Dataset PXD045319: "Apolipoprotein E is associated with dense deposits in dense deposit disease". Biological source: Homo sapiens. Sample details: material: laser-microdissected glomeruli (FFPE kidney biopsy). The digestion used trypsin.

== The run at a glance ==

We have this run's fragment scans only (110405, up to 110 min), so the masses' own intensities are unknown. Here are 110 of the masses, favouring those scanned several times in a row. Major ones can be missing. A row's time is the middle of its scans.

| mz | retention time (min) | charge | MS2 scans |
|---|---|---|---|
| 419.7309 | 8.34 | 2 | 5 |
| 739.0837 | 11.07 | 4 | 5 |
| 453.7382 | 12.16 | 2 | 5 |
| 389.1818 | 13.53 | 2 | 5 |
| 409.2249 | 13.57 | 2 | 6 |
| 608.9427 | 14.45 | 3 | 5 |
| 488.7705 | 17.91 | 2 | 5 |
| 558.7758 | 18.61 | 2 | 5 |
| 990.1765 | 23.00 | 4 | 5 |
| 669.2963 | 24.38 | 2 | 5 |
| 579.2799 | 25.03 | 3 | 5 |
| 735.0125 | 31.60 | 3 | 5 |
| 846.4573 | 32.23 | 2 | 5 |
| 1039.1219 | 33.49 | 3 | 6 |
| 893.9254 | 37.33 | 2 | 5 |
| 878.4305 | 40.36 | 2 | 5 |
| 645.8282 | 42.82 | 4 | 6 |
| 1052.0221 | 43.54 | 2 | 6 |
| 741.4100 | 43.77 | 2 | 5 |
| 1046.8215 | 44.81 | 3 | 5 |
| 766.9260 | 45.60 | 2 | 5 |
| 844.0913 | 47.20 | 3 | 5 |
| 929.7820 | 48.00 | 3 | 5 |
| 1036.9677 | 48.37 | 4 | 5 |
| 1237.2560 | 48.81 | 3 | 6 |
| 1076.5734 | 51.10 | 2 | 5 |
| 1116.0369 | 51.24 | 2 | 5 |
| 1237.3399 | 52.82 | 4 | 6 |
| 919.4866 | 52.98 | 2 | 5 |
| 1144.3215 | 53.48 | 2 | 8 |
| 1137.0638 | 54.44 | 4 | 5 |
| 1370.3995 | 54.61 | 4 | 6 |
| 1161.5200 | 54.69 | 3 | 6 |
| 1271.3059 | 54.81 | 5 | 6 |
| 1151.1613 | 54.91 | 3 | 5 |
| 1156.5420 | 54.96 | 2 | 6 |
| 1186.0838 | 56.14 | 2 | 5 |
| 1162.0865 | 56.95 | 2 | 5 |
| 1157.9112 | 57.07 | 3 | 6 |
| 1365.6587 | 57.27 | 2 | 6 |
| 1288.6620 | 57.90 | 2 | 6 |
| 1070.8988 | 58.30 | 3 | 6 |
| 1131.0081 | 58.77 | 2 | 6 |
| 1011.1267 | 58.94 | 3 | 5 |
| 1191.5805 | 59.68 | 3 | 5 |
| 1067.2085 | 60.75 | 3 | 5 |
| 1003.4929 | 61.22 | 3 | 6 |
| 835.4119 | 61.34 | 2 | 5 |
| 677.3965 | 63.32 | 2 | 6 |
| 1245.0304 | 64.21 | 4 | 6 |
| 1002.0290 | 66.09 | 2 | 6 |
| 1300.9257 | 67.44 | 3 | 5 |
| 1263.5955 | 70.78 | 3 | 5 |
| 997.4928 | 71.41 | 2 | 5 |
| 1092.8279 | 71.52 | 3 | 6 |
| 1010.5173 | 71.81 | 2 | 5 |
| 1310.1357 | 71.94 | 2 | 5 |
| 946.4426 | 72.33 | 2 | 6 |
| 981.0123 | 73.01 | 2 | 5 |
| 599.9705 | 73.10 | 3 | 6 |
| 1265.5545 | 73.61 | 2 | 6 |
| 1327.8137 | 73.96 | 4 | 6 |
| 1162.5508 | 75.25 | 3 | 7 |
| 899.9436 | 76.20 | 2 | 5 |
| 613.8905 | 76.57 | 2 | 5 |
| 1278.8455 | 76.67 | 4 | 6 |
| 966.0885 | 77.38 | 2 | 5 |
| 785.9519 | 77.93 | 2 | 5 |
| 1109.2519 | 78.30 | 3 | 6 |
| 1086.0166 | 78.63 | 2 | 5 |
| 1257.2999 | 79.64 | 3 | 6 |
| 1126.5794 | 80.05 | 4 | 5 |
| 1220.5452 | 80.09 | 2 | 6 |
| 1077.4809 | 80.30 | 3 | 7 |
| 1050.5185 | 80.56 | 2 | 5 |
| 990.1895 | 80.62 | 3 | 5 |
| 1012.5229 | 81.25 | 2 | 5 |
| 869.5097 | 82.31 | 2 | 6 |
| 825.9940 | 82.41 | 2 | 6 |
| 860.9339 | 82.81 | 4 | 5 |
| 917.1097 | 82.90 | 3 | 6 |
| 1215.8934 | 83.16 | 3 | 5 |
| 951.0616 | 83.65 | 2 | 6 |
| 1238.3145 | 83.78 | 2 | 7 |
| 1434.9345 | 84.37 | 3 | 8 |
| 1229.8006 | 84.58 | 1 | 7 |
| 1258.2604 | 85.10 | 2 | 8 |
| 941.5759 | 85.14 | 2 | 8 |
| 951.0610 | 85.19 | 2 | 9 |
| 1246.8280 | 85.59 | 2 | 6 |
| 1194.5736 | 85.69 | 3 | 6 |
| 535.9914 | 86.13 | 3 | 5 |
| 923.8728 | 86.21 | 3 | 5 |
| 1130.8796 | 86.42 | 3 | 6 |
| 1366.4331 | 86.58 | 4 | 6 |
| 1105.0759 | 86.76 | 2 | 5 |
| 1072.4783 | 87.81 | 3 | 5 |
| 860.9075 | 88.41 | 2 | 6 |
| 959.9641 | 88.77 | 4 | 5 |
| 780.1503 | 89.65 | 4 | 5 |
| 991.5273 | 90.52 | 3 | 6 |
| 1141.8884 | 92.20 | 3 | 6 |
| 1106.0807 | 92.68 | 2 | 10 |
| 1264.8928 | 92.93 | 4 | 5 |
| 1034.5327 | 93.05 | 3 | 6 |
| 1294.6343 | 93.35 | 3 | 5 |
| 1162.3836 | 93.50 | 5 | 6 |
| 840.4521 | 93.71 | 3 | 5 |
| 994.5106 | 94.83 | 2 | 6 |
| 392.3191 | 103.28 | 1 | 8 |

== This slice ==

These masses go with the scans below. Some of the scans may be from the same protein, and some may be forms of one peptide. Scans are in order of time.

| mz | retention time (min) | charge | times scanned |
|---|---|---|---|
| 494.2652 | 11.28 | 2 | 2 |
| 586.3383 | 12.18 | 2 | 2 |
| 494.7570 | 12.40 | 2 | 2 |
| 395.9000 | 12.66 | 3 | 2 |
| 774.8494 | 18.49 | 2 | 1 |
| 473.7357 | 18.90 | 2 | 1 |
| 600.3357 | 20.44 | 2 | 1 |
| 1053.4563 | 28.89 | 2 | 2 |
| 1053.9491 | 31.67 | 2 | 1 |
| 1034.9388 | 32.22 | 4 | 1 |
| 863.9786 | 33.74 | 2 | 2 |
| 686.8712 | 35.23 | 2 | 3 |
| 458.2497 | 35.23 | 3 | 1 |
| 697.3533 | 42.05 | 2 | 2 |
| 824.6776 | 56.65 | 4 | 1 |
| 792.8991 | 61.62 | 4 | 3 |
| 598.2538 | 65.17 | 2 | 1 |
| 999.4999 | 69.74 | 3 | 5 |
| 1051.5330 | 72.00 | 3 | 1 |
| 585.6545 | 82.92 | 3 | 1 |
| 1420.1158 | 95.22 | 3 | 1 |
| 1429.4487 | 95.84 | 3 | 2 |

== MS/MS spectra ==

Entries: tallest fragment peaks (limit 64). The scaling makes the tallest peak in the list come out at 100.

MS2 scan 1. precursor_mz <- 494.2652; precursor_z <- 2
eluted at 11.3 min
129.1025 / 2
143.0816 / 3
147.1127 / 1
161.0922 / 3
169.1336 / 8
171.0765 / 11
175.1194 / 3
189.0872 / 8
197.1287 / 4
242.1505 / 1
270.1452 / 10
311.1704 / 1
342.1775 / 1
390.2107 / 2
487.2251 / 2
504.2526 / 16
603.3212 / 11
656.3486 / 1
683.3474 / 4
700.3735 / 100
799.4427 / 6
Fragment matches: {"161.0922": "a2+", "169.1336": "internal VP-CO", "171.0765": "b2-H2O+", "175.1194": "y1+", "189.0872": "b2+", "197.1287": "internal VP", "270.1452": "b3-H2O+", "311.1704": "internal PVN", "342.1775": "y6-NH3++", "390.2107": "y3+", "487.2251": "y4-NH3+", "504.2526": "y4+", "603.3212": "y5+", "683.3474": "y6-NH3+", "700.3735": "y6+", "799.4427": "y7+"}
Assignment: STVPVNTNR - very high
From: Agrin (AGRN, O00468)

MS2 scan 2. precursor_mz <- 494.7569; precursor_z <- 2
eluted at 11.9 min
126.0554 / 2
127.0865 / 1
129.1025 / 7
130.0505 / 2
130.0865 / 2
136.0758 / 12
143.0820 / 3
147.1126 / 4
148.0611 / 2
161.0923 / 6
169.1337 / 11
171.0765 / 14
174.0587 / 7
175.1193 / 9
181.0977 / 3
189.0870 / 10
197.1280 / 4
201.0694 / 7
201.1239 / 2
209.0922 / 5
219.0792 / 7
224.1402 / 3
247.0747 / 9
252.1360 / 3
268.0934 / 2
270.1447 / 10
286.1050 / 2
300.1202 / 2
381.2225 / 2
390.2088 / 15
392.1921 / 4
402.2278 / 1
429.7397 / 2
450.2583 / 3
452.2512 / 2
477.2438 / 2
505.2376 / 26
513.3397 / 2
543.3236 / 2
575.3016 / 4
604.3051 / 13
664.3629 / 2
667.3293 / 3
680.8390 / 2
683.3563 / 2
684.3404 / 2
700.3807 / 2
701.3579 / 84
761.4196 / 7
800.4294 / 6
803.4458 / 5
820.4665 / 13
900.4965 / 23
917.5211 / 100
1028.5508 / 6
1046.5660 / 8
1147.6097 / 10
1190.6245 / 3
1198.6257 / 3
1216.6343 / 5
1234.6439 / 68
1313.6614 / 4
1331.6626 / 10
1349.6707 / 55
Against scan 1, this peptide measures about 0.98 Da heavier. Recurring here: scan 1's b2+, y1+ and y3+. Shifted by that mass: scan 1's y4+ to 505.2376, y5+ to 604.3051, y6+ to 701.3579, y7+ to 800.4294.
Fragment matches: {"161.0923": "a2+", "171.0765": "b2-H2O+", "175.1193": "y1+", "189.0870": "b2+", "270.1447": "b3-H2O+", "390.2088": "y3+", "505.2376": "y4+", "604.3051": "y5+", "701.3579": "y6+", "800.4294": "y7+"}
Assignment: STVPVN(deam)TNR - very high
From: Agrin (AGRN, O00468)

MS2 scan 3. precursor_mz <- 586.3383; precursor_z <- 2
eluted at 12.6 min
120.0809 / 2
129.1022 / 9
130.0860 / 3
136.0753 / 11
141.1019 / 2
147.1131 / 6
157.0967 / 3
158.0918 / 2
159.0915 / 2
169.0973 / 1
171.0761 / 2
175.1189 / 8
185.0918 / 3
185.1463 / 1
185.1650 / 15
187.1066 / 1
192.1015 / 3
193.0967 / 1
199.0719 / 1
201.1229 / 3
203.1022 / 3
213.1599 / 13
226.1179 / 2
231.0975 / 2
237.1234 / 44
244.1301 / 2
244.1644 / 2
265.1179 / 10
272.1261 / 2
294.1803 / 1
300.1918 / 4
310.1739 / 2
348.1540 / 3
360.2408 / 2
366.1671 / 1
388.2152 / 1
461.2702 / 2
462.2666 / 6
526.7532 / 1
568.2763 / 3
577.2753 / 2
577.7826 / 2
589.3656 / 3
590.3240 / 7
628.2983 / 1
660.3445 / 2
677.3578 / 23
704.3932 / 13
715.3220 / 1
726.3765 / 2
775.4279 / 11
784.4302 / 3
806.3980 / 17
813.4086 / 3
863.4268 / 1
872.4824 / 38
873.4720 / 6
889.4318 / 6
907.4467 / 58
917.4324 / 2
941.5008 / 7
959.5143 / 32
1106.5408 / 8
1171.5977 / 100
Fragment matches: {"129.1022": "y1-H2O+", "130.0860": "y1-NH3+", "147.1131": "y1+", "185.1650": "a2+", "213.1599": "b2+", "300.1918": "b3+", "388.2152": "y7++", "461.2702": "y4+", "589.3656": "y5+", "704.3932": "y6+", "775.4279": "y7+", "872.4824": "y8+", "941.5008": "y9-H2O+", "959.5143": "y9+"}
Assignment: VLSPADKTNVK - very high
From: Hemoglobin subunit alpha (HBA1, P69905) (or a close relative)
Probably co-isolated: TYTESQSSLR (2+, m/z 586.28): y1+ 175.1189, b2+ 265.1179, b3+ 366.1671, y4+ 462.2666, y5+ 590.3240, y6+ 677.3578, y7+ 806.3980, y8+ 907.4467

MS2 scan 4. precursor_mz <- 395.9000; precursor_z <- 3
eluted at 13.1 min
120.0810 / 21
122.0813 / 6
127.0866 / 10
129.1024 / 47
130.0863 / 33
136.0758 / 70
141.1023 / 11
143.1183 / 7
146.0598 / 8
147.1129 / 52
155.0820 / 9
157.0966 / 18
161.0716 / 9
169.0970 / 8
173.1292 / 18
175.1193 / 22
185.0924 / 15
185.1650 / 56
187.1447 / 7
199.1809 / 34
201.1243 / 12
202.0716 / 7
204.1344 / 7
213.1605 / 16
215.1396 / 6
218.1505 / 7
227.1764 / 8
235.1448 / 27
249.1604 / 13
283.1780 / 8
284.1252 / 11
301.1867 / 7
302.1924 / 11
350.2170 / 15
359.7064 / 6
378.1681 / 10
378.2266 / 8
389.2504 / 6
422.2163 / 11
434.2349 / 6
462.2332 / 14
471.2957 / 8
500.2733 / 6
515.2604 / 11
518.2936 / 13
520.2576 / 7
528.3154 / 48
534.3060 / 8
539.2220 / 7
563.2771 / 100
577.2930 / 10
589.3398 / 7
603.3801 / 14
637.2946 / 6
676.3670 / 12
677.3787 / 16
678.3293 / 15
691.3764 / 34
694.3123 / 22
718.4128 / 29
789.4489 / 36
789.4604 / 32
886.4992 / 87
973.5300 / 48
Against scan 3, the neutral mass is about 14.02 Da heavier. The peaks in common include that scan's b2+ and y1+. Shifted by that mass: scan 3's y5+ to 603.3801, y6+ to 718.4128, y7+ to 789.4489, y8+ to 886.4992, y9+ to 973.5300.
Fragment matches: {"129.1024": "y1-H2O+", "130.0863": "y1-NH3+", "147.1129": "y1+", "185.1650": "a2+", "213.1605": "b2+", "284.1252": "internal PAD", "302.1924": "y5++", "359.7064": "y6++", "603.3801": "y5+", "718.4128": "y6+", "789.4489": "y7+", "886.4992": "y8+", "973.5300": "y9+"}
Assignment: VLSPADK(me)TNVK - high
From: Hemoglobin subunit alpha (HBA1, P69905) (or a close relative)

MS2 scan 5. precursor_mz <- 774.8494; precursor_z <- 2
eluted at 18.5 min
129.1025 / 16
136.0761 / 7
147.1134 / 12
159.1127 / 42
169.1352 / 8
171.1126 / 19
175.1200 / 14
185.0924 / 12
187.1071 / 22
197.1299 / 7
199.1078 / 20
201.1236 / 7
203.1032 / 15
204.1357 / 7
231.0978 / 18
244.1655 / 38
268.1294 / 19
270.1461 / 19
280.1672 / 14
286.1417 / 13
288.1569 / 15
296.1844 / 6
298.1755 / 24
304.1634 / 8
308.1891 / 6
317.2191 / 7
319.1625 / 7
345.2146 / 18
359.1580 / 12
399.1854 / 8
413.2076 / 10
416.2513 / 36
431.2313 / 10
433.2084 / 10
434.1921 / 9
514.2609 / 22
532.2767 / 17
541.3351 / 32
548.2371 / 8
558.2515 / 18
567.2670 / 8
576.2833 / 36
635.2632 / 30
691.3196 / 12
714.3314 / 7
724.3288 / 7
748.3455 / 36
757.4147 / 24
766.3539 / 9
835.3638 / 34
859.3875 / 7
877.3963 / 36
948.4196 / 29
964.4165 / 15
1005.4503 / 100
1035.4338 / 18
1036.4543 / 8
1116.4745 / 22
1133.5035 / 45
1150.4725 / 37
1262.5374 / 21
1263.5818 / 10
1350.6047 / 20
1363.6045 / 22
Fragment matches: {"129.1025": "y1-H2O+", "147.1134": "y1+", "171.1126": "a2+", "199.1078": "b2+", "268.1294": "b3-H2O+", "270.1461": "internal PAT", "280.1672": "internal PSL-H2O", "286.1417": "b3+", "298.1755": "internal PSL", "413.2076": "internal PSLD", "416.2513": "y4+", "514.2609": "b5+", "576.2833": "y5+", "691.3196": "y6+", "714.3314": "b7+", "724.3288": "y14++", "835.3638": "y8+", "964.4165": "y9+", "1035.4338": "y10+", "1150.4725": "y11+", "1350.6047": "y13+"}
Assignment: TPSLDAEGSN(deam)C(cam)PATK - very high
From: Agrin (AGRN, O00468)

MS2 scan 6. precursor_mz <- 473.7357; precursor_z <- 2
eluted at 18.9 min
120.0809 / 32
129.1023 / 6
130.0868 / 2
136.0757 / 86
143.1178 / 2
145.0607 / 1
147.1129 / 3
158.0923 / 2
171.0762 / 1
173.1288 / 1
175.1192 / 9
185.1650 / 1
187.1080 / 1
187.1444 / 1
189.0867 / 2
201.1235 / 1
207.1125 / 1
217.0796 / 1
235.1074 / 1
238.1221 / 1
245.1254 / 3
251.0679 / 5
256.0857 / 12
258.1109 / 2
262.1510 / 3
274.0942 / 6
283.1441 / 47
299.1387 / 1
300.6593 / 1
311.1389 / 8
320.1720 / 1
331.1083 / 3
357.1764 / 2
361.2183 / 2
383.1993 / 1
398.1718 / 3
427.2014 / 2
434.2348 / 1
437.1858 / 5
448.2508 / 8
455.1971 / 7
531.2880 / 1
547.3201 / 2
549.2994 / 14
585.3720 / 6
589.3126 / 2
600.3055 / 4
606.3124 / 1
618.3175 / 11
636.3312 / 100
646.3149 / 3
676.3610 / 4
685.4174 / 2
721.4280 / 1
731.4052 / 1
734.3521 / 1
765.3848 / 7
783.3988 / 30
Fragment matches: {"120.0809": "immonium F", "136.0757": "immonium Y", "158.0923": "y1-NH3+", "173.1288": "internal SI-CO", "175.1192": "y1+", "201.1235": "internal SI", "245.1254": "y2-NH3+", "262.1510": "y2+", "283.1441": "a2+", "311.1389": "b2+", "398.1718": "b3+", "531.2880": "y5-H2O+", "549.2994": "y5+", "618.3175": "y6-H2O+", "636.3312": "y6+"}
Assignment: FYSISSSR - moderate
From: Nitric oxide synthase, inducible (NOS2, P35228), if the peptide is right

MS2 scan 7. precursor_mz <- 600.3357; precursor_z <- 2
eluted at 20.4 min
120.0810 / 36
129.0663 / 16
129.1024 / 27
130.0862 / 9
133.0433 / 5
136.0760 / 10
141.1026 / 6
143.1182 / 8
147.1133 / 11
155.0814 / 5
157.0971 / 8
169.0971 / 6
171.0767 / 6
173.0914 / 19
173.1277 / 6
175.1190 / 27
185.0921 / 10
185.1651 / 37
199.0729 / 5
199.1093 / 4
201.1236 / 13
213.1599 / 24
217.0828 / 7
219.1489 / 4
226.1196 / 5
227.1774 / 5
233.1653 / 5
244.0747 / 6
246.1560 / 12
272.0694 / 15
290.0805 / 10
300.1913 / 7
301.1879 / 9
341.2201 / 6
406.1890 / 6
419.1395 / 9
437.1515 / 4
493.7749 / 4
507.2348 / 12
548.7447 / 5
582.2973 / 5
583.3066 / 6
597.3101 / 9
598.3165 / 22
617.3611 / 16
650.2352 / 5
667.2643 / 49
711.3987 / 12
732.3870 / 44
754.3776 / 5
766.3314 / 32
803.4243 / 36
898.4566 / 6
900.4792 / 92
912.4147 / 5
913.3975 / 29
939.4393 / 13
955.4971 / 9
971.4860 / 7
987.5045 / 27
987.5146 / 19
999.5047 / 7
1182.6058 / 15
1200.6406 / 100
Compared with scan 3, the neutral mass is about 27.99 Da heavier. The peaks in common include that scan's b2+, b3+ and y1+. Moved by the same mass: that scan's y5+ to 617.3611, y6+ to 732.3870, y7+ to 803.4243, y8+ to 900.4792, y9+ to 987.5146.
Fragment matches: {"129.1024": "y1-H2O+", "130.0862": "y1-NH3+", "147.1133": "y1+", "185.1651": "a2+", "213.1599": "b2+", "300.1913": "b3+", "583.3066": "b6+", "617.3611": "y5+", "732.3870": "y6+", "803.4243": "y7+", "900.4792": "y8+", "987.5146": "y9+"}
Assignment: VLSPADK(fo)TNVK - high
From: Hemoglobin subunit alpha (HBA1, P69905) (or a close relative)

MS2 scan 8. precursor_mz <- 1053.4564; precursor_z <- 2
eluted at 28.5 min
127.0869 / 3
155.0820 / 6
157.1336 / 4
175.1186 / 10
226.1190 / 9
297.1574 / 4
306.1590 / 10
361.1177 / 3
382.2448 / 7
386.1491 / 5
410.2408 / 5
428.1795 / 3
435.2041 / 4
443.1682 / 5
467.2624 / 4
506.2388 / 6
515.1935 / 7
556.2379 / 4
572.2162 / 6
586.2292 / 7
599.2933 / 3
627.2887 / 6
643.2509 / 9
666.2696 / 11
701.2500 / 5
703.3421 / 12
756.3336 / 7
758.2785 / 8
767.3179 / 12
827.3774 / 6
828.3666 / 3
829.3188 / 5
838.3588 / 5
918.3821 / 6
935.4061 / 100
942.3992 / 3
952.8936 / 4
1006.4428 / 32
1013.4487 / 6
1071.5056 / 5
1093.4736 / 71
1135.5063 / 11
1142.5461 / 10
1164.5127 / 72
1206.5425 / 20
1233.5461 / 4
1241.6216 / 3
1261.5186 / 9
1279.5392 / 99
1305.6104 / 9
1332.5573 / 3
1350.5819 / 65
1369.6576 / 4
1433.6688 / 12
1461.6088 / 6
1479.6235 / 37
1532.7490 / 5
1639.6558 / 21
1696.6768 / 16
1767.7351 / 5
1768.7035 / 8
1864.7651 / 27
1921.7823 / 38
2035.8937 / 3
Fragment matches: {"127.0869": "internal GP-CO", "155.0820": "internal GP", "157.1336": "a2+", "175.1186": "y1+", "226.1190": "internal GPA", "306.1590": "y2+", "361.1177": "internal C(cam)EA", "382.2448": "a5+", "386.1491": "internal PAGC(cam)", "410.2408": "b5+", "435.2041": "y3+", "467.2624": "b6+", "506.2388": "y4+", "515.1935": "internal PAGC(cam)E", "586.2292": "internal PAGC(cam)EA", "599.2933": "a7+", "627.2887": "b7+", "666.2696": "y5+", "756.3336": "b8+", "767.3179": "y6+", "827.3774": "b9+", "838.3588": "y7+", "918.3821": "y8-NH3+", "935.4061": "y8+", "942.3992": "b10+", "952.8936": "y19-NH3++", "1006.4428": "y9+", "1013.4487": "b11+", "1093.4736": "y10+", "1164.5127": "y11+", "1261.5186": "y12-H2O+", "1279.5392": "y12+", "1332.5573": "y13-H2O+", "1350.5819": "y13+", "1461.6088": "y14-H2O+", "1479.6235": "y14+", "1639.6558": "y15+", "1696.6768": "y16+", "1864.7651": "y18+", "1921.7823": "y19+"}
Assignment: ALGPAGC(cam)EADASAPATC(cam)AEMR - very high
From: Agrin (AGRN, O00468)

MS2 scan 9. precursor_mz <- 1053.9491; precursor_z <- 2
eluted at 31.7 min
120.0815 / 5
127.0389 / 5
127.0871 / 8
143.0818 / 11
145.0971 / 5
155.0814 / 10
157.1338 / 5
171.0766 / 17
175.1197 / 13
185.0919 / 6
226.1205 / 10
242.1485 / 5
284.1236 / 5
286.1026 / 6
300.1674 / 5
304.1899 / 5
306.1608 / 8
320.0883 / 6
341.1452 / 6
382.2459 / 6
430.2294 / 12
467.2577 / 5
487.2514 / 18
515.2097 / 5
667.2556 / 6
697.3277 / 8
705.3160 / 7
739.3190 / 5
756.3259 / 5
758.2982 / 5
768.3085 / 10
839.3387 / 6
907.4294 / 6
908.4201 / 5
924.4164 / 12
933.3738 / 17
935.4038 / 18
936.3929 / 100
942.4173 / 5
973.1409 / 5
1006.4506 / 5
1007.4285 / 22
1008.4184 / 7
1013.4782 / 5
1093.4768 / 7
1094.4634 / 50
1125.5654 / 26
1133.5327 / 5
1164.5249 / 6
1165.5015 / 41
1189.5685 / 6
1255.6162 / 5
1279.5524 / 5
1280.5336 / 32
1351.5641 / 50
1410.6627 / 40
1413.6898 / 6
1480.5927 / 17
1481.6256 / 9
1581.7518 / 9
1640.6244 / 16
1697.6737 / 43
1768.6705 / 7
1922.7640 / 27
Fragment matches: no assignments
Assignment: unknown

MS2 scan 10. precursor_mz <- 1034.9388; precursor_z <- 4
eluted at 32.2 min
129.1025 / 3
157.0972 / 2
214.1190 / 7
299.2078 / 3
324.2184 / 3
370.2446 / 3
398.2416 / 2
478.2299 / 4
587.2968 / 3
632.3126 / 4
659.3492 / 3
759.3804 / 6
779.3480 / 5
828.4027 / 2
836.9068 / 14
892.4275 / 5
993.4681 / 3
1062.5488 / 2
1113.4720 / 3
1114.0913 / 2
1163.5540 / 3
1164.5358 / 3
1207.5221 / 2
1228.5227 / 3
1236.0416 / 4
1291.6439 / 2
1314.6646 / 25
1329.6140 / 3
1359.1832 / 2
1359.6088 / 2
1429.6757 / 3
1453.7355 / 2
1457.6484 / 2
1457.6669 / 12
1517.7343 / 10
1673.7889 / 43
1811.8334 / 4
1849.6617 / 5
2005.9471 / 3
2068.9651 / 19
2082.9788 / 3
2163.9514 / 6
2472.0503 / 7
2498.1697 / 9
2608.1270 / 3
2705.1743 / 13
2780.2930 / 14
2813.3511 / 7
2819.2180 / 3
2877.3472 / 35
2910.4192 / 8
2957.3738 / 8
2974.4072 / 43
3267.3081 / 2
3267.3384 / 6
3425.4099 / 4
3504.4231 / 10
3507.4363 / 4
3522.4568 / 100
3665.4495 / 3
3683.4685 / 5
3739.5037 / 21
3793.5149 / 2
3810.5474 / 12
Fragment matches: {"129.1025": "a2+", "157.0972": "b2+", "214.1190": "b3+", "370.2446": "a5+", "398.2416": "b5+", "828.4027": "y16-H2O++", "1113.4720": "y31+++", "1207.5221": "y23++", "1236.0416": "y24++", "1329.6140": "y12-H2O+", "1673.7889": "y16+", "2163.9514": "y21+", "2608.1270": "y25+", "2705.1743": "y26+", "2819.2180": "y27+", "3267.3384": "y30+", "3425.4099": "y32+", "3504.4231": "y33-H2O+", "3522.4568": "y33+", "3665.4495": "y34-NH3+", "3739.5037": "y35+", "3793.5149": "y36-NH3+", "3810.5474": "y36+"}
Assignment: GVGLAGC(cam)PSAC(cam)QC(cam)NPHGSYGGTC(cam)DPATGQ(deam)C(cam)SC(cam)RPGVGGLR - very low
From: Agrin (AGRN, O00468), if the peptide is right

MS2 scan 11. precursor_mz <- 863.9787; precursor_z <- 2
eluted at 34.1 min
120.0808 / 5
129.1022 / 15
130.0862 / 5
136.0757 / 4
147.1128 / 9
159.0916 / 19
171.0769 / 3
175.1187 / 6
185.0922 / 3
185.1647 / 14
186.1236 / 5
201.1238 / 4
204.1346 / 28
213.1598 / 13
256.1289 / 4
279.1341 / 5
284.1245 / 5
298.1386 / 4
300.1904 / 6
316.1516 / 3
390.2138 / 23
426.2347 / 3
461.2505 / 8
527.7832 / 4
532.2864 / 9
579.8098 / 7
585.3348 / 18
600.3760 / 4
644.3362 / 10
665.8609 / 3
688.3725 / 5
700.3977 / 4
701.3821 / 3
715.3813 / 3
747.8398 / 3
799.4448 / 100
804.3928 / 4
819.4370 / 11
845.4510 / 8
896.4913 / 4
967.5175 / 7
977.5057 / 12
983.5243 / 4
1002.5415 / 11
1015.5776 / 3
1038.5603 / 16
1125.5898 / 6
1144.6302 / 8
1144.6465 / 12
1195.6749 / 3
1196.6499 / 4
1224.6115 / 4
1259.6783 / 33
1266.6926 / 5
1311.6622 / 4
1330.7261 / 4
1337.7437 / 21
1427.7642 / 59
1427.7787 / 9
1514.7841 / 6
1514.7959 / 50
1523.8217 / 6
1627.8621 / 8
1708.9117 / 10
Against scan 3, this peptide measures about 555.28 Da heavier. The peaks in common include that scan's b2+, b3+ and y1+. Shifted by that mass, divided by the ion's charge: scan 3's y5+ to 1144.6465 (y10+ here), y6+ to 1259.6783 (y11+ here), y7++ to 665.8609 (y12++ here), y8+ to 1427.7642 (y13+ here), y9+ to 1514.7959 (y14+ here).
Fragment matches: {"129.1022": "y1-H2O+", "130.0862": "y1-NH3+", "147.1128": "y1+", "159.0916": "immonium W", "185.0922": "internal SP", "185.1647": "a2+", "186.1236": "y2-H2O+", "201.1238": "internal LS", "204.1346": "y2+", "213.1598": "b2+", "256.1289": "internal SPA", "284.1245": "internal PAD", "300.1904": "b3+", "390.2138": "y3+", "461.2505": "y4+", "532.2864": "y5+", "665.8609": "y12++", "1144.6465": "y10+", "1195.6749": "b11+", "1259.6783": "y11+", "1337.7437": "b13+", "1427.7642": "y13+", "1514.7959": "y14+", "1523.8217": "b14+"}
Assignment: VLSPADKTNVK(ac)AAWGK - moderate / VLSPADK(ac)TNVKAAWGK - very low
From: Hemoglobin subunit alpha (HBA1, P69905) (or a close relative)

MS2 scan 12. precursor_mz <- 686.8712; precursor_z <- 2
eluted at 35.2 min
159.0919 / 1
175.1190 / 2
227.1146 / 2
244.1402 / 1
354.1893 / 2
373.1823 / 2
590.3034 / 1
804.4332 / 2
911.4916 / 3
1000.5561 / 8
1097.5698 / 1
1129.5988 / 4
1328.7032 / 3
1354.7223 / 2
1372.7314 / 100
Fragment matches: {"159.0919": "immonium W", "175.1190": "y1+", "227.1146": "b2-NH3+", "244.1402": "b2+", "373.1823": "b3+", "590.3034": "y5+", "804.4332": "y7+", "911.4916": "b9+", "1000.5561": "y9+", "1097.5698": "b10+", "1129.5988": "y10+", "1372.7314": "p+"}
Assignment: SREPVTLGAWTR - very high
From: Agrin (AGRN, O00468)

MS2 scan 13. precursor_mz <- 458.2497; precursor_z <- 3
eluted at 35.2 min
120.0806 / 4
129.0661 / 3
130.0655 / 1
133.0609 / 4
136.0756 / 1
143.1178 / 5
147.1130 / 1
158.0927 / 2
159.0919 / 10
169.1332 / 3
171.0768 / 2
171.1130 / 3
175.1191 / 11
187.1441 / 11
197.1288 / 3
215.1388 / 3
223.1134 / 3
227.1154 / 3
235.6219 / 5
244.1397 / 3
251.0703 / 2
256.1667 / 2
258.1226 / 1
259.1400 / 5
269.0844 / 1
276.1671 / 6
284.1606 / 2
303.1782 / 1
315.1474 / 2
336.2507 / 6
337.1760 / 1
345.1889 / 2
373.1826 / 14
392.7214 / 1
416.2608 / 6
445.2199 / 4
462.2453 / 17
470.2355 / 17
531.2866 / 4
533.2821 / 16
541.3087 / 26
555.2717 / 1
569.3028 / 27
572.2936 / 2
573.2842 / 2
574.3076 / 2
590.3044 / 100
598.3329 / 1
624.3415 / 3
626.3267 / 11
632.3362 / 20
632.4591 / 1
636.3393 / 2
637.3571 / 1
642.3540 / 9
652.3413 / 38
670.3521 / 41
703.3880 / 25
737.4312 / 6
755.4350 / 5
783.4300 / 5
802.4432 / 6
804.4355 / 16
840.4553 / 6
The same neutral mass as scan 12, in a different charge state and at about the same time. Shared peaks include that scan's b2+, b3+, y1+, y5+ and y7+.
Fragment matches: {"129.0661": "internal GA", "143.1178": "internal LG-CO", "158.0927": "y1-NH3+", "159.0919": "immonium W", "169.1332": "internal PV-CO", "171.1130": "internal LG", "175.1191": "y1+", "187.1441": "internal TL-CO", "197.1288": "internal PV", "215.1388": "internal TL", "223.1134": "y3-NH3++", "227.1154": "b2-NH3+", "235.6219": "b4++", "244.1397": "b2+", "258.1226": "internal AW", "259.1400": "y2-NH3+", "276.1671": "y2+", "315.1474": "internal GAW", "345.1889": "a3+", "373.1826": "b3+", "445.2199": "y3-NH3+", "462.2453": "y3+", "470.2355": "b4+", "533.2821": "y4+", "541.3087": "a5+", "569.3028": "b5+", "572.2936": "y5-H2O+", "590.3044": "y5+", "642.3540": "a6+", "652.3413": "b6-H2O+", "670.3521": "b6+", "703.3880": "y6+", "755.4350": "a7+", "783.4300": "b7+", "804.4355": "y7+", "840.4553": "b8+"}
Assignment: SREPVTLGAWTR - very high
From: Agrin (AGRN, O00468)

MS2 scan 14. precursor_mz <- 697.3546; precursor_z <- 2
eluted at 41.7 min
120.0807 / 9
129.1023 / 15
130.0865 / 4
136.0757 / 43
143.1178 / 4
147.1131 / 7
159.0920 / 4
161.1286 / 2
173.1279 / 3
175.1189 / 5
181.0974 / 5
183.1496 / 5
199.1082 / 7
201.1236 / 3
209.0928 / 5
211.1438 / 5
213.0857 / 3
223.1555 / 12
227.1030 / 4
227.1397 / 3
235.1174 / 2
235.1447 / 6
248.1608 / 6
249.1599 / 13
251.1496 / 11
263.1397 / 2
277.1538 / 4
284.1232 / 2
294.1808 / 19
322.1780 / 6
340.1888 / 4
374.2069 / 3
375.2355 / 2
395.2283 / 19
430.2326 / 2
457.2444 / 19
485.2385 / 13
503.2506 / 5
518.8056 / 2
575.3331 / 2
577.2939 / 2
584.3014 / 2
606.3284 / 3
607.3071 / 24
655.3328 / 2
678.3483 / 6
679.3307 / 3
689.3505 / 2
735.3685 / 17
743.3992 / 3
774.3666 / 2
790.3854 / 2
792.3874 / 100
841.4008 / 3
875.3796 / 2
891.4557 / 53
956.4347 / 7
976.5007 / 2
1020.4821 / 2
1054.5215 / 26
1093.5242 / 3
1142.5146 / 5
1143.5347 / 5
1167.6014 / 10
Fragment matches: no assignments
Assignment: no confident match

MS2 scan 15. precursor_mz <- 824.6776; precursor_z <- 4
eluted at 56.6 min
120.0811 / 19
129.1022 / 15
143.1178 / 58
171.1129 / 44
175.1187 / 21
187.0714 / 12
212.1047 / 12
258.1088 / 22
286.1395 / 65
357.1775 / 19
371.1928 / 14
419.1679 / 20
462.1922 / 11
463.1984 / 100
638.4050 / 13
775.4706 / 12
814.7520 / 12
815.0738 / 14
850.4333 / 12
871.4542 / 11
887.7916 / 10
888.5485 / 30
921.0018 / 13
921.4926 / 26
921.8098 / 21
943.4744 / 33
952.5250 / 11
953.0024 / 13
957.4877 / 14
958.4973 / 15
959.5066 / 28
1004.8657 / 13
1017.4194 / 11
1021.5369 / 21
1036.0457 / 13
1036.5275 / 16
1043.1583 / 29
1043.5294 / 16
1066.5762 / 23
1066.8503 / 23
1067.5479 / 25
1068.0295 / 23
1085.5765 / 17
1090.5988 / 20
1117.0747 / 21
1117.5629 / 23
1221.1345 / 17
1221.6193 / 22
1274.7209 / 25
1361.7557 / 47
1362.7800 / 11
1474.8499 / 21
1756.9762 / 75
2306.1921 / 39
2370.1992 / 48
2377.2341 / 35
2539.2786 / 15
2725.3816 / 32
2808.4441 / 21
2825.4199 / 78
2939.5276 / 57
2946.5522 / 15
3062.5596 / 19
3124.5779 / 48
Fragment matches: {"143.1178": "a2+", "171.1129": "b2+", "175.1187": "y1+", "187.0714": "internal AD", "212.1047": "internal PN", "258.1088": "internal ADA", "286.1395": "b3+", "357.1775": "b4+", "371.1928": "internal ADAL", "638.4050": "y5+", "775.4706": "y6+", "888.5485": "y7+", "952.5250": "y17++", "1067.5479": "y19++", "1090.5988": "y9+", "1117.0747": "y20++", "1221.1345": "y22++", "1274.7209": "y11+", "1361.7557": "y12+", "1474.8499": "y13+", "1756.9762": "y16+", "2306.1921": "y21-CH4SO+", "2370.1992": "y21+", "2377.2341": "y22-CH4SO+", "2725.3816": "y25+", "2808.4441": "y26-H2O+", "2939.5276": "y27+", "2946.5522": "y28-CH4SO+"}
Assignment: VADALTNAVAHVDDM(ox)PNALSALSDLHAHK(me)LR - moderate / VADALTNAVAHVDDMP(ox)NALSALSDLHAHK(me)LR - very low
From: Hemoglobin subunit alpha (HBA1, P69905) (or a close relative)

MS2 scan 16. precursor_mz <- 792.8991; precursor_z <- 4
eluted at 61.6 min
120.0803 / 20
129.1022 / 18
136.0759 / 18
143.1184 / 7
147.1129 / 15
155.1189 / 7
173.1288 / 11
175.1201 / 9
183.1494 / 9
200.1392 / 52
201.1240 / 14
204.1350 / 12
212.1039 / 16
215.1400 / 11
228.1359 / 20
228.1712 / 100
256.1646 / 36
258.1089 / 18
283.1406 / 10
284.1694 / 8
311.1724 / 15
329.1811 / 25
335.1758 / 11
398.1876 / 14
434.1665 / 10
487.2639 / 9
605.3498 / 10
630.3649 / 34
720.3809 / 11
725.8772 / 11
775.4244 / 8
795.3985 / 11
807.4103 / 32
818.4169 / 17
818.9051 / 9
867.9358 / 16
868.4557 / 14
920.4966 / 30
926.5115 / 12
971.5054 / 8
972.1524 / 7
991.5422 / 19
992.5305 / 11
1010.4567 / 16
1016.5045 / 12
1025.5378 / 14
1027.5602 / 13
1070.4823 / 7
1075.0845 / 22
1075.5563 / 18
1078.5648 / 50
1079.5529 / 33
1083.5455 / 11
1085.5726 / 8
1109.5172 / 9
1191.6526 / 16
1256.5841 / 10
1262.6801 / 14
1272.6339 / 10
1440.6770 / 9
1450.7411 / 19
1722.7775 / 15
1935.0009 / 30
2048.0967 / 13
Fragment matches: {"129.1022": "a1+", "147.1129": "y1+", "228.1712": "a2+", "256.1646": "b2+", "258.1089": "internal ADA", "283.1406": "internal PNA", "284.1694": "y2+", "311.1724": "internal LTN-H2O", "329.1811": "internal LTN", "487.2639": "y9-H2O++", "605.3498": "y5+", "720.3809": "y6+", "807.4103": "y7+", "920.4966": "y8+", "991.5422": "y9+", "1078.5648": "y10+", "1191.6526": "y11+", "1262.6801": "y12+"}
Assignment: K(fo)VADALTNAVAHVDDM(ox)PNALSALSDLHAHK - low
From: Hemoglobin subunit alpha (HBA1, P69905) (or a close relative), if the peptide is right

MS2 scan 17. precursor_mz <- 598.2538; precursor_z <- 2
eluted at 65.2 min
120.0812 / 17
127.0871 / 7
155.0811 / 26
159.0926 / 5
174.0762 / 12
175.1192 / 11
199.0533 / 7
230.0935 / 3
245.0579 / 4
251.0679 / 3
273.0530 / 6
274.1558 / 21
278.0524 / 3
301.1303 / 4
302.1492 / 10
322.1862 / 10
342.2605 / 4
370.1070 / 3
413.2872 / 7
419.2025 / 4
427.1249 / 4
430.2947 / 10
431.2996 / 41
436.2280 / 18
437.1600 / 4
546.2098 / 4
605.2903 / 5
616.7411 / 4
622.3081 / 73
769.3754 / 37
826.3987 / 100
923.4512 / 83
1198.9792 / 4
Fragment matches: {"120.0812": "immonium F", "127.0871": "internal PG-CO", "155.0811": "internal PG", "159.0926": "immonium W", "175.1192": "y1+", "245.0579": "a2+", "273.0530": "b2+", "301.1303": "internal WN", "302.1492": "internal PGF", "322.1862": "y2+", "370.1070": "b3+", "419.2025": "y3-NH3+", "427.1249": "b4+", "436.2280": "y3+", "622.3081": "y4+", "769.3754": "y5+", "826.3987": "y6+", "923.4512": "y7+"}
Assignment: C(pyrocam)EPGFWNFR - moderate
From: Agrin (AGRN, O00468), if the peptide is right

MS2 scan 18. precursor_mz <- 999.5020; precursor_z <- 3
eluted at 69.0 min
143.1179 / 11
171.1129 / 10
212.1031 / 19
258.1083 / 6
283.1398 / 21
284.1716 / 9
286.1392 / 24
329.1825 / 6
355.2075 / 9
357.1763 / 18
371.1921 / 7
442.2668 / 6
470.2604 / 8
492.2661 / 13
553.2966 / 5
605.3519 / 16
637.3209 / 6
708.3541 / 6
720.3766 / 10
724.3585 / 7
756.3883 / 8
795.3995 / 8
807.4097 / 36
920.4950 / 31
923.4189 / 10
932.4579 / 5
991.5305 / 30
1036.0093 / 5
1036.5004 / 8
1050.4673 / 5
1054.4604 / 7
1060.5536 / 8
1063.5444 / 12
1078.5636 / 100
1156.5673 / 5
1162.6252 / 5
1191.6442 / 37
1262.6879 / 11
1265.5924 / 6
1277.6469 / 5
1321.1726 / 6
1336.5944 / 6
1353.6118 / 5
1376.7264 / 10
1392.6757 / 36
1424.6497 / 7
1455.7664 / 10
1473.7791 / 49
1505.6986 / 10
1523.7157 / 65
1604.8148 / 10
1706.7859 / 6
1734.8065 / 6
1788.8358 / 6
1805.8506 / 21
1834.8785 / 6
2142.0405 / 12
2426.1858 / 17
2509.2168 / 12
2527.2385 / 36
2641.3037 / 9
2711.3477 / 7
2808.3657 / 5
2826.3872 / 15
Fragment matches: {"143.1179": "a2+", "171.1129": "b2+", "212.1031": "internal PN", "258.1083": "internal ADA", "283.1398": "internal PNA", "284.1716": "y2+", "286.1392": "b3+", "329.1825": "a4+", "355.2075": "y3+", "357.1763": "b4+", "371.1921": "internal ADAL", "442.2668": "a5+", "470.2604": "b5+", "492.2661": "y4+", "553.2966": "b6-H2O+", "605.3519": "y5+", "720.3766": "y6+", "756.3883": "b8+", "807.4097": "y7+", "920.4950": "y8+", "991.5305": "y9+", "1036.0093": "y19++", "1060.5536": "y10-H2O+", "1063.5444": "b11+", "1078.5636": "y10+", "1156.5673": "y22++", "1162.6252": "b12+", "1191.6442": "y11+", "1262.6879": "y12+", "1277.6469": "b13+", "1376.7264": "y13+", "1392.6757": "b14+", "1455.7664": "y14-H2O+", "1473.7791": "y14+", "1505.6986": "b15-H2O+", "1523.7157": "b15+", "1604.8148": "y15+", "1734.8065": "b17+", "1788.8358": "b18-NH3+", "1805.8506": "b18+", "1834.8785": "y17+", "2142.0405": "y20+", "2426.1858": "y23+", "2509.2168": "y24-H2O+", "2527.2385": "y24+", "2711.3477": "y26+", "2808.3657": "y27-H2O+", "2826.3872": "y27+"}
Assignment: VADALTNAVAHVDDMPNALSALSDLHAHK - very high
From: Hemoglobin subunit alpha (HBA1, P69905) (or a close relative)

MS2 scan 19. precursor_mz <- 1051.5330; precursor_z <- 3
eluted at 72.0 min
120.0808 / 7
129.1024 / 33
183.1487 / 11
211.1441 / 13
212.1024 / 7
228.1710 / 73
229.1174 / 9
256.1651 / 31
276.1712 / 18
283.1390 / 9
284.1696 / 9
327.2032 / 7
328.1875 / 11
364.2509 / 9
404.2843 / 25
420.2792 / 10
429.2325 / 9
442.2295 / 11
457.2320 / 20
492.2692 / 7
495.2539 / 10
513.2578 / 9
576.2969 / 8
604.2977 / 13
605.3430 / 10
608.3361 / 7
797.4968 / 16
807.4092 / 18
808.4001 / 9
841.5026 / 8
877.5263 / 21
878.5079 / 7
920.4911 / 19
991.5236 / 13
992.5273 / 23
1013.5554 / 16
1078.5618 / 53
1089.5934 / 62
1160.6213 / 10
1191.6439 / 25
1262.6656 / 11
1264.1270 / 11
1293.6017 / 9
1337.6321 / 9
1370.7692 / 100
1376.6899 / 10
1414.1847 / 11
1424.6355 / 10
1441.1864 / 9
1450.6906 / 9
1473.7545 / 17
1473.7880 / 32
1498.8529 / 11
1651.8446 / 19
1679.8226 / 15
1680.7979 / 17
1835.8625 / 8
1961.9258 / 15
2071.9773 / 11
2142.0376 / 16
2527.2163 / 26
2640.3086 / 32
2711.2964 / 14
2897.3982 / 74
Against scan 18, the neutral mass is about 156.09 Da heavier. Shared peaks include scan 18's y8+, y9+, y10+, y11+, y12+, y14+, y20+ and y24+. Shifted by that mass: scan 18's b2+ to 327.2032 (b3+ here), b3+ to 442.2295 (b4+ here), b4+ to 513.2578 (b5+ here), b15+ to 1679.8226 (b16+ here), b18+ to 1961.9258 (b19+ here).
Fragment matches: {"129.1024": "a1+", "212.1024": "internal PN", "228.1710": "a2+", "229.1174": "internal DL", "256.1651": "b2+", "283.1390": "internal PNA", "284.1696": "y2+", "327.2032": "b3+", "429.2325": "internal LSDL", "442.2295": "b4+", "492.2692": "y4+", "495.2539": "b5-H2O+", "513.2578": "b5+", "605.3430": "y5+", "608.3361": "b6-H2O+", "807.4092": "y7+", "920.4911": "y8+", "991.5236": "y9+", "1078.5618": "y10+", "1191.6439": "y11+", "1262.6656": "y12+", "1264.1270": "y24++", "1473.7880": "y14+", "1679.8226": "b16+", "1961.9258": "b19+", "2142.0376": "y20+", "2527.2163": "y24+", "2640.3086": "y25+", "2897.3982": "y28+"}
Assignment: K(fo)VADALTNAVAHVDDMPNALSALSDLHAHK - high
From: Hemoglobin subunit alpha (HBA1, P69905) (or a close relative)

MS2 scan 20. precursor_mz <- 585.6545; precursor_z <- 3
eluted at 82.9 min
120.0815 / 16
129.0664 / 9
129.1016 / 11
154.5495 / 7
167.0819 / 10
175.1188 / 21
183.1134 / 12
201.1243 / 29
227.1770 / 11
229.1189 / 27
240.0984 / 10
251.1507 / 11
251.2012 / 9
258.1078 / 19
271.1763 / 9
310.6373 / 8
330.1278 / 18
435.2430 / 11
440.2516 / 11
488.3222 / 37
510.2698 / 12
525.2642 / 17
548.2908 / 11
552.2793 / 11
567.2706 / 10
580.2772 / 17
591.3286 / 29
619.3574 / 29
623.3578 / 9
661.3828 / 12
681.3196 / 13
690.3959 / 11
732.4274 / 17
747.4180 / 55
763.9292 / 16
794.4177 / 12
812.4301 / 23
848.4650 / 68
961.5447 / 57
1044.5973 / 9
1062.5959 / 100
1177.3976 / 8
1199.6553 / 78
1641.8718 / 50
Fragment matches: {"129.0664": "internal GA", "175.1188": "y1+", "201.1243": "a2+", "227.1770": "internal LL", "229.1189": "b2+", "251.1507": "internal LH", "271.1763": "y2-NH3+", "330.1278": "internal DDV", "488.3222": "y4+", "591.3286": "y11-H2O++", "619.3574": "y5+", "690.3959": "y6+", "747.4180": "y7+", "763.9292": "y14++", "812.4301": "y15-H2O++", "848.4650": "y8+", "961.5447": "y9+", "1044.5973": "y10-H2O+", "1062.5959": "y10+", "1199.6553": "y11+", "1641.8718": "y15+"}
Assignment: IDDVLHTLTGAMSLLR - very high
From: Afadin (AFDN, P55196)

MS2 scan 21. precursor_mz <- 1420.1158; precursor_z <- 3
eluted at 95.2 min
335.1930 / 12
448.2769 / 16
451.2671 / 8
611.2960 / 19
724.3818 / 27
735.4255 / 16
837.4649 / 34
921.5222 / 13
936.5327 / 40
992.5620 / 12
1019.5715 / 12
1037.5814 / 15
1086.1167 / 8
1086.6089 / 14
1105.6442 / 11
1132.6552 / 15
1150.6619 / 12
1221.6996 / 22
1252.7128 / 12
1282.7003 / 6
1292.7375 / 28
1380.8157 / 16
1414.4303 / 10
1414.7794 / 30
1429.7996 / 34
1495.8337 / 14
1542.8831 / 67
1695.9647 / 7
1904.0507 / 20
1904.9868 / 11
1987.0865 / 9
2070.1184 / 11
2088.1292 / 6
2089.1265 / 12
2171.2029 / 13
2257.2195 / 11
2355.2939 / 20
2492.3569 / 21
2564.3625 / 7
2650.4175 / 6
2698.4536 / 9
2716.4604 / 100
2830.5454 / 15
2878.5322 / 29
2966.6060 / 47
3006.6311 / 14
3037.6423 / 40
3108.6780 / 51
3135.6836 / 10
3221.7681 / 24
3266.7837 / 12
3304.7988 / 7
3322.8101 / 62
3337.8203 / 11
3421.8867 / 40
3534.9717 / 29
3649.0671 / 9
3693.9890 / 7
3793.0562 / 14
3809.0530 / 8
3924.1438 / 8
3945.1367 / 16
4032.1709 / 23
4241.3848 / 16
Fragment matches: {"335.1930": "y3+", "448.2769": "y4+", "451.2671": "b4+", "611.2960": "b5+", "724.3818": "b6+", "735.4255": "y7+", "837.4649": "b7+", "921.5222": "y9+", "936.5327": "b8+", "992.5620": "y10+", "1019.5715": "b9-H2O+", "1037.5814": "b9+", "1086.1167": "y21++", "1086.6089": "y21++ M+1", "1105.6442": "y11+", "1132.6552": "b10-H2O+", "1150.6619": "b10+", "1221.6996": "b11+", "1252.7128": "y12+", "1292.7375": "b12+", "1380.8157": "y13+", "1414.4303": "p-NH3+++", "1429.7996": "b13+", "1495.8337": "y14+", "1542.8831": "b14+", "1695.9647": "y16+", "1904.0507": "y18+", "1987.0865": "b18+", "2070.1184": "b19-H2O+", "2088.1292": "b19+", "2089.1265": "b19+ M+1", "2171.2029": "y21+", "2355.2939": "b22+", "2492.3569": "b23+", "2650.4175": "b25+", "2698.4536": "y26-H2O+", "2716.4604": "y26+", "2878.5322": "b27+", "2966.6060": "y28+", "3006.6311": "b28+", "3037.6423": "y29+", "3108.6780": "y30+", "3135.6836": "b29-H2O+", "3221.7681": "y31+", "3266.7837": "b30+", "3304.7988": "y32-H2O+", "3322.8101": "y32+", "3337.8203": "b31+", "3421.8867": "y33+", "3534.9717": "y34+", "3693.9890": "b35-H2O+", "3793.0562": "b36-H2O+", "3924.1438": "b37+", "3945.1367": "y37+", "4032.1709": "y38+"}
Assignment: LLSHC(cam)LLVTLAAHLPAEFTPAVHASLDKFLASVSTVLTSK - very high
From: Hemoglobin subunit alpha (HBA1, P69905) (or a close relative)

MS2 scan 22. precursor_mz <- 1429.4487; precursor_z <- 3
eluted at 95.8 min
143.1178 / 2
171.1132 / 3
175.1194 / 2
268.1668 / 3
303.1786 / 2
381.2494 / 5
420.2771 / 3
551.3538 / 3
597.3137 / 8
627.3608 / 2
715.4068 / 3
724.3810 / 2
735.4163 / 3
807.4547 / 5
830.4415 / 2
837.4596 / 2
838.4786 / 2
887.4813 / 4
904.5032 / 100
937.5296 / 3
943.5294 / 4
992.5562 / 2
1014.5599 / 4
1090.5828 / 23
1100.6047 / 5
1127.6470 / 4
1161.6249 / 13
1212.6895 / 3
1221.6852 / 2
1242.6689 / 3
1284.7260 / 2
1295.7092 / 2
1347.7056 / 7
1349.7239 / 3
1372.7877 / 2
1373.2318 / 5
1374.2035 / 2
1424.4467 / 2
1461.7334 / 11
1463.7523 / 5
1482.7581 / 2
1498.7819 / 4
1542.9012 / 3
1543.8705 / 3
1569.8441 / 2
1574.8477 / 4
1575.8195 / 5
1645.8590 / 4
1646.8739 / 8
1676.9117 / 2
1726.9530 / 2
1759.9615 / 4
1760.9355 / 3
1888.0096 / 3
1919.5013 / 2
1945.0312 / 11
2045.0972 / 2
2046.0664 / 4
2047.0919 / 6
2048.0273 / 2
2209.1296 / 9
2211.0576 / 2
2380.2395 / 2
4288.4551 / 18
Fragment matches: {"268.1668": "internal PAV", "715.4068": "b13++", "724.3810": "b6+", "735.4163": "y7+", "837.4596": "b7+", "904.5032": "y9-NH3+", "992.5562": "y10+", "1221.6852": "b11+", "1373.2318": "b26-H2O++", "1542.9012": "b14+", "1726.9530": "b32++"}
Assignment: LLSHC(cam)LLVTLAAHLPAEFTPAVHASLDK(fo)FLASVSTVLTSK - very low
From: Hemoglobin subunit alpha (HBA1, P69905) (or a close relative), if the peptide is right

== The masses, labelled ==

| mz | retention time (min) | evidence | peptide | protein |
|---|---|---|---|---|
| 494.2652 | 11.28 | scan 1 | STVPVNTNR | AGRN |
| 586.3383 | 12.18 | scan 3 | VLSPADKTNVK | HBA1 (or a close relative) |
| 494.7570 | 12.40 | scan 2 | STVPVN(deam)TNR | AGRN |
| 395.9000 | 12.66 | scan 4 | VLSPADK(me)TNVK | HBA1 (or a close relative) |
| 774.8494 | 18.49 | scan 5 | TPSLDAEGSN(deam)C(cam)PATK | AGRN |
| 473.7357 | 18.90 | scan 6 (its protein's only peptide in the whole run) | FYSISSSR (uncertain) | NOS2, if the peptide is right (rests on one peptide) |
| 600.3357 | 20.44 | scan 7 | VLSPADK(fo)TNVK | HBA1 (or a close relative) |
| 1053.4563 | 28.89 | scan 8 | ALGPAGC(cam)EADASAPATC(cam)AEMR | AGRN |
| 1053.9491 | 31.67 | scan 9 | unassigned | - |
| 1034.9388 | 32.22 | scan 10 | GVGLAGC(cam)PSAC(cam)QC(cam)NPHGSYGGTC(cam)DPATGQ(deam)C(cam)SC(cam)RPGVGGLR (only a guess) | AGRN, if the peptide is right |
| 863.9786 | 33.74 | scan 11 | VLSPADKTNVK(ac)AAWGK (site uncertain) | HBA1 (or a close relative) |
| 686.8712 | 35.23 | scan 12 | SREPVTLGAWTR | AGRN |
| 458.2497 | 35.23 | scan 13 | SREPVTLGAWTR | AGRN |
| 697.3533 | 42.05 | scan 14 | unassigned | - |
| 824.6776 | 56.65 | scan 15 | VADALTNAVAHVDDM(ox)PNALSALSDLHAHK(me)LR (site uncertain) | HBA1 (or a close relative) |
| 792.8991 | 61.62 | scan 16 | K(fo)VADALTNAVAHVDDM(ox)PNALSALSDLHAHK (only a guess) | HBA1 (or a close relative), if the peptide is right |
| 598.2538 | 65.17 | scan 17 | C(pyrocam)EPGFWNFR (uncertain) | AGRN, if the peptide is right |
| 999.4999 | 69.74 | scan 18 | VADALTNAVAHVDDMPNALSALSDLHAHK | HBA1 (or a close relative) |
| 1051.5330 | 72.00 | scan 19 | K(fo)VADALTNAVAHVDDMPNALSALSDLHAHK | HBA1 (or a close relative) |
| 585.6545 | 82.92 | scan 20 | IDDVLHTLTGAMSLLR | AFDN |
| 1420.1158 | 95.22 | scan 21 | LLSHC(cam)LLVTLAAHLPAEFTPAVHASLDKFLASVSTVLTSK | HBA1 (or a close relative) |
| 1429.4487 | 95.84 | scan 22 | LLSHC(cam)LLVTLAAHLPAEFTPAVHASLDK(fo)FLASVSTVLTSK (only a guess) | HBA1 (or a close relative), if the peptide is right |

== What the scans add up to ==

- Scans 1, 2, 5, 8, 12 and 13: 4 peptides of Agrin (AGRN, O00468). These scans cover residues 885-905, 1118-1132, 1715-1726 and 1966-1974 of its 2068 residues. Scans 10 and 17 may belong here too.
- Scans 3, 4, 7, 11, 15, 18, 19 and 21: 6 peptides of Hemoglobin subunit alpha (HBA1, P69905). These scans cover residues 2-17, 62-93 and 101-140 of its 142 residues. Scans 16 and 22 may belong here too.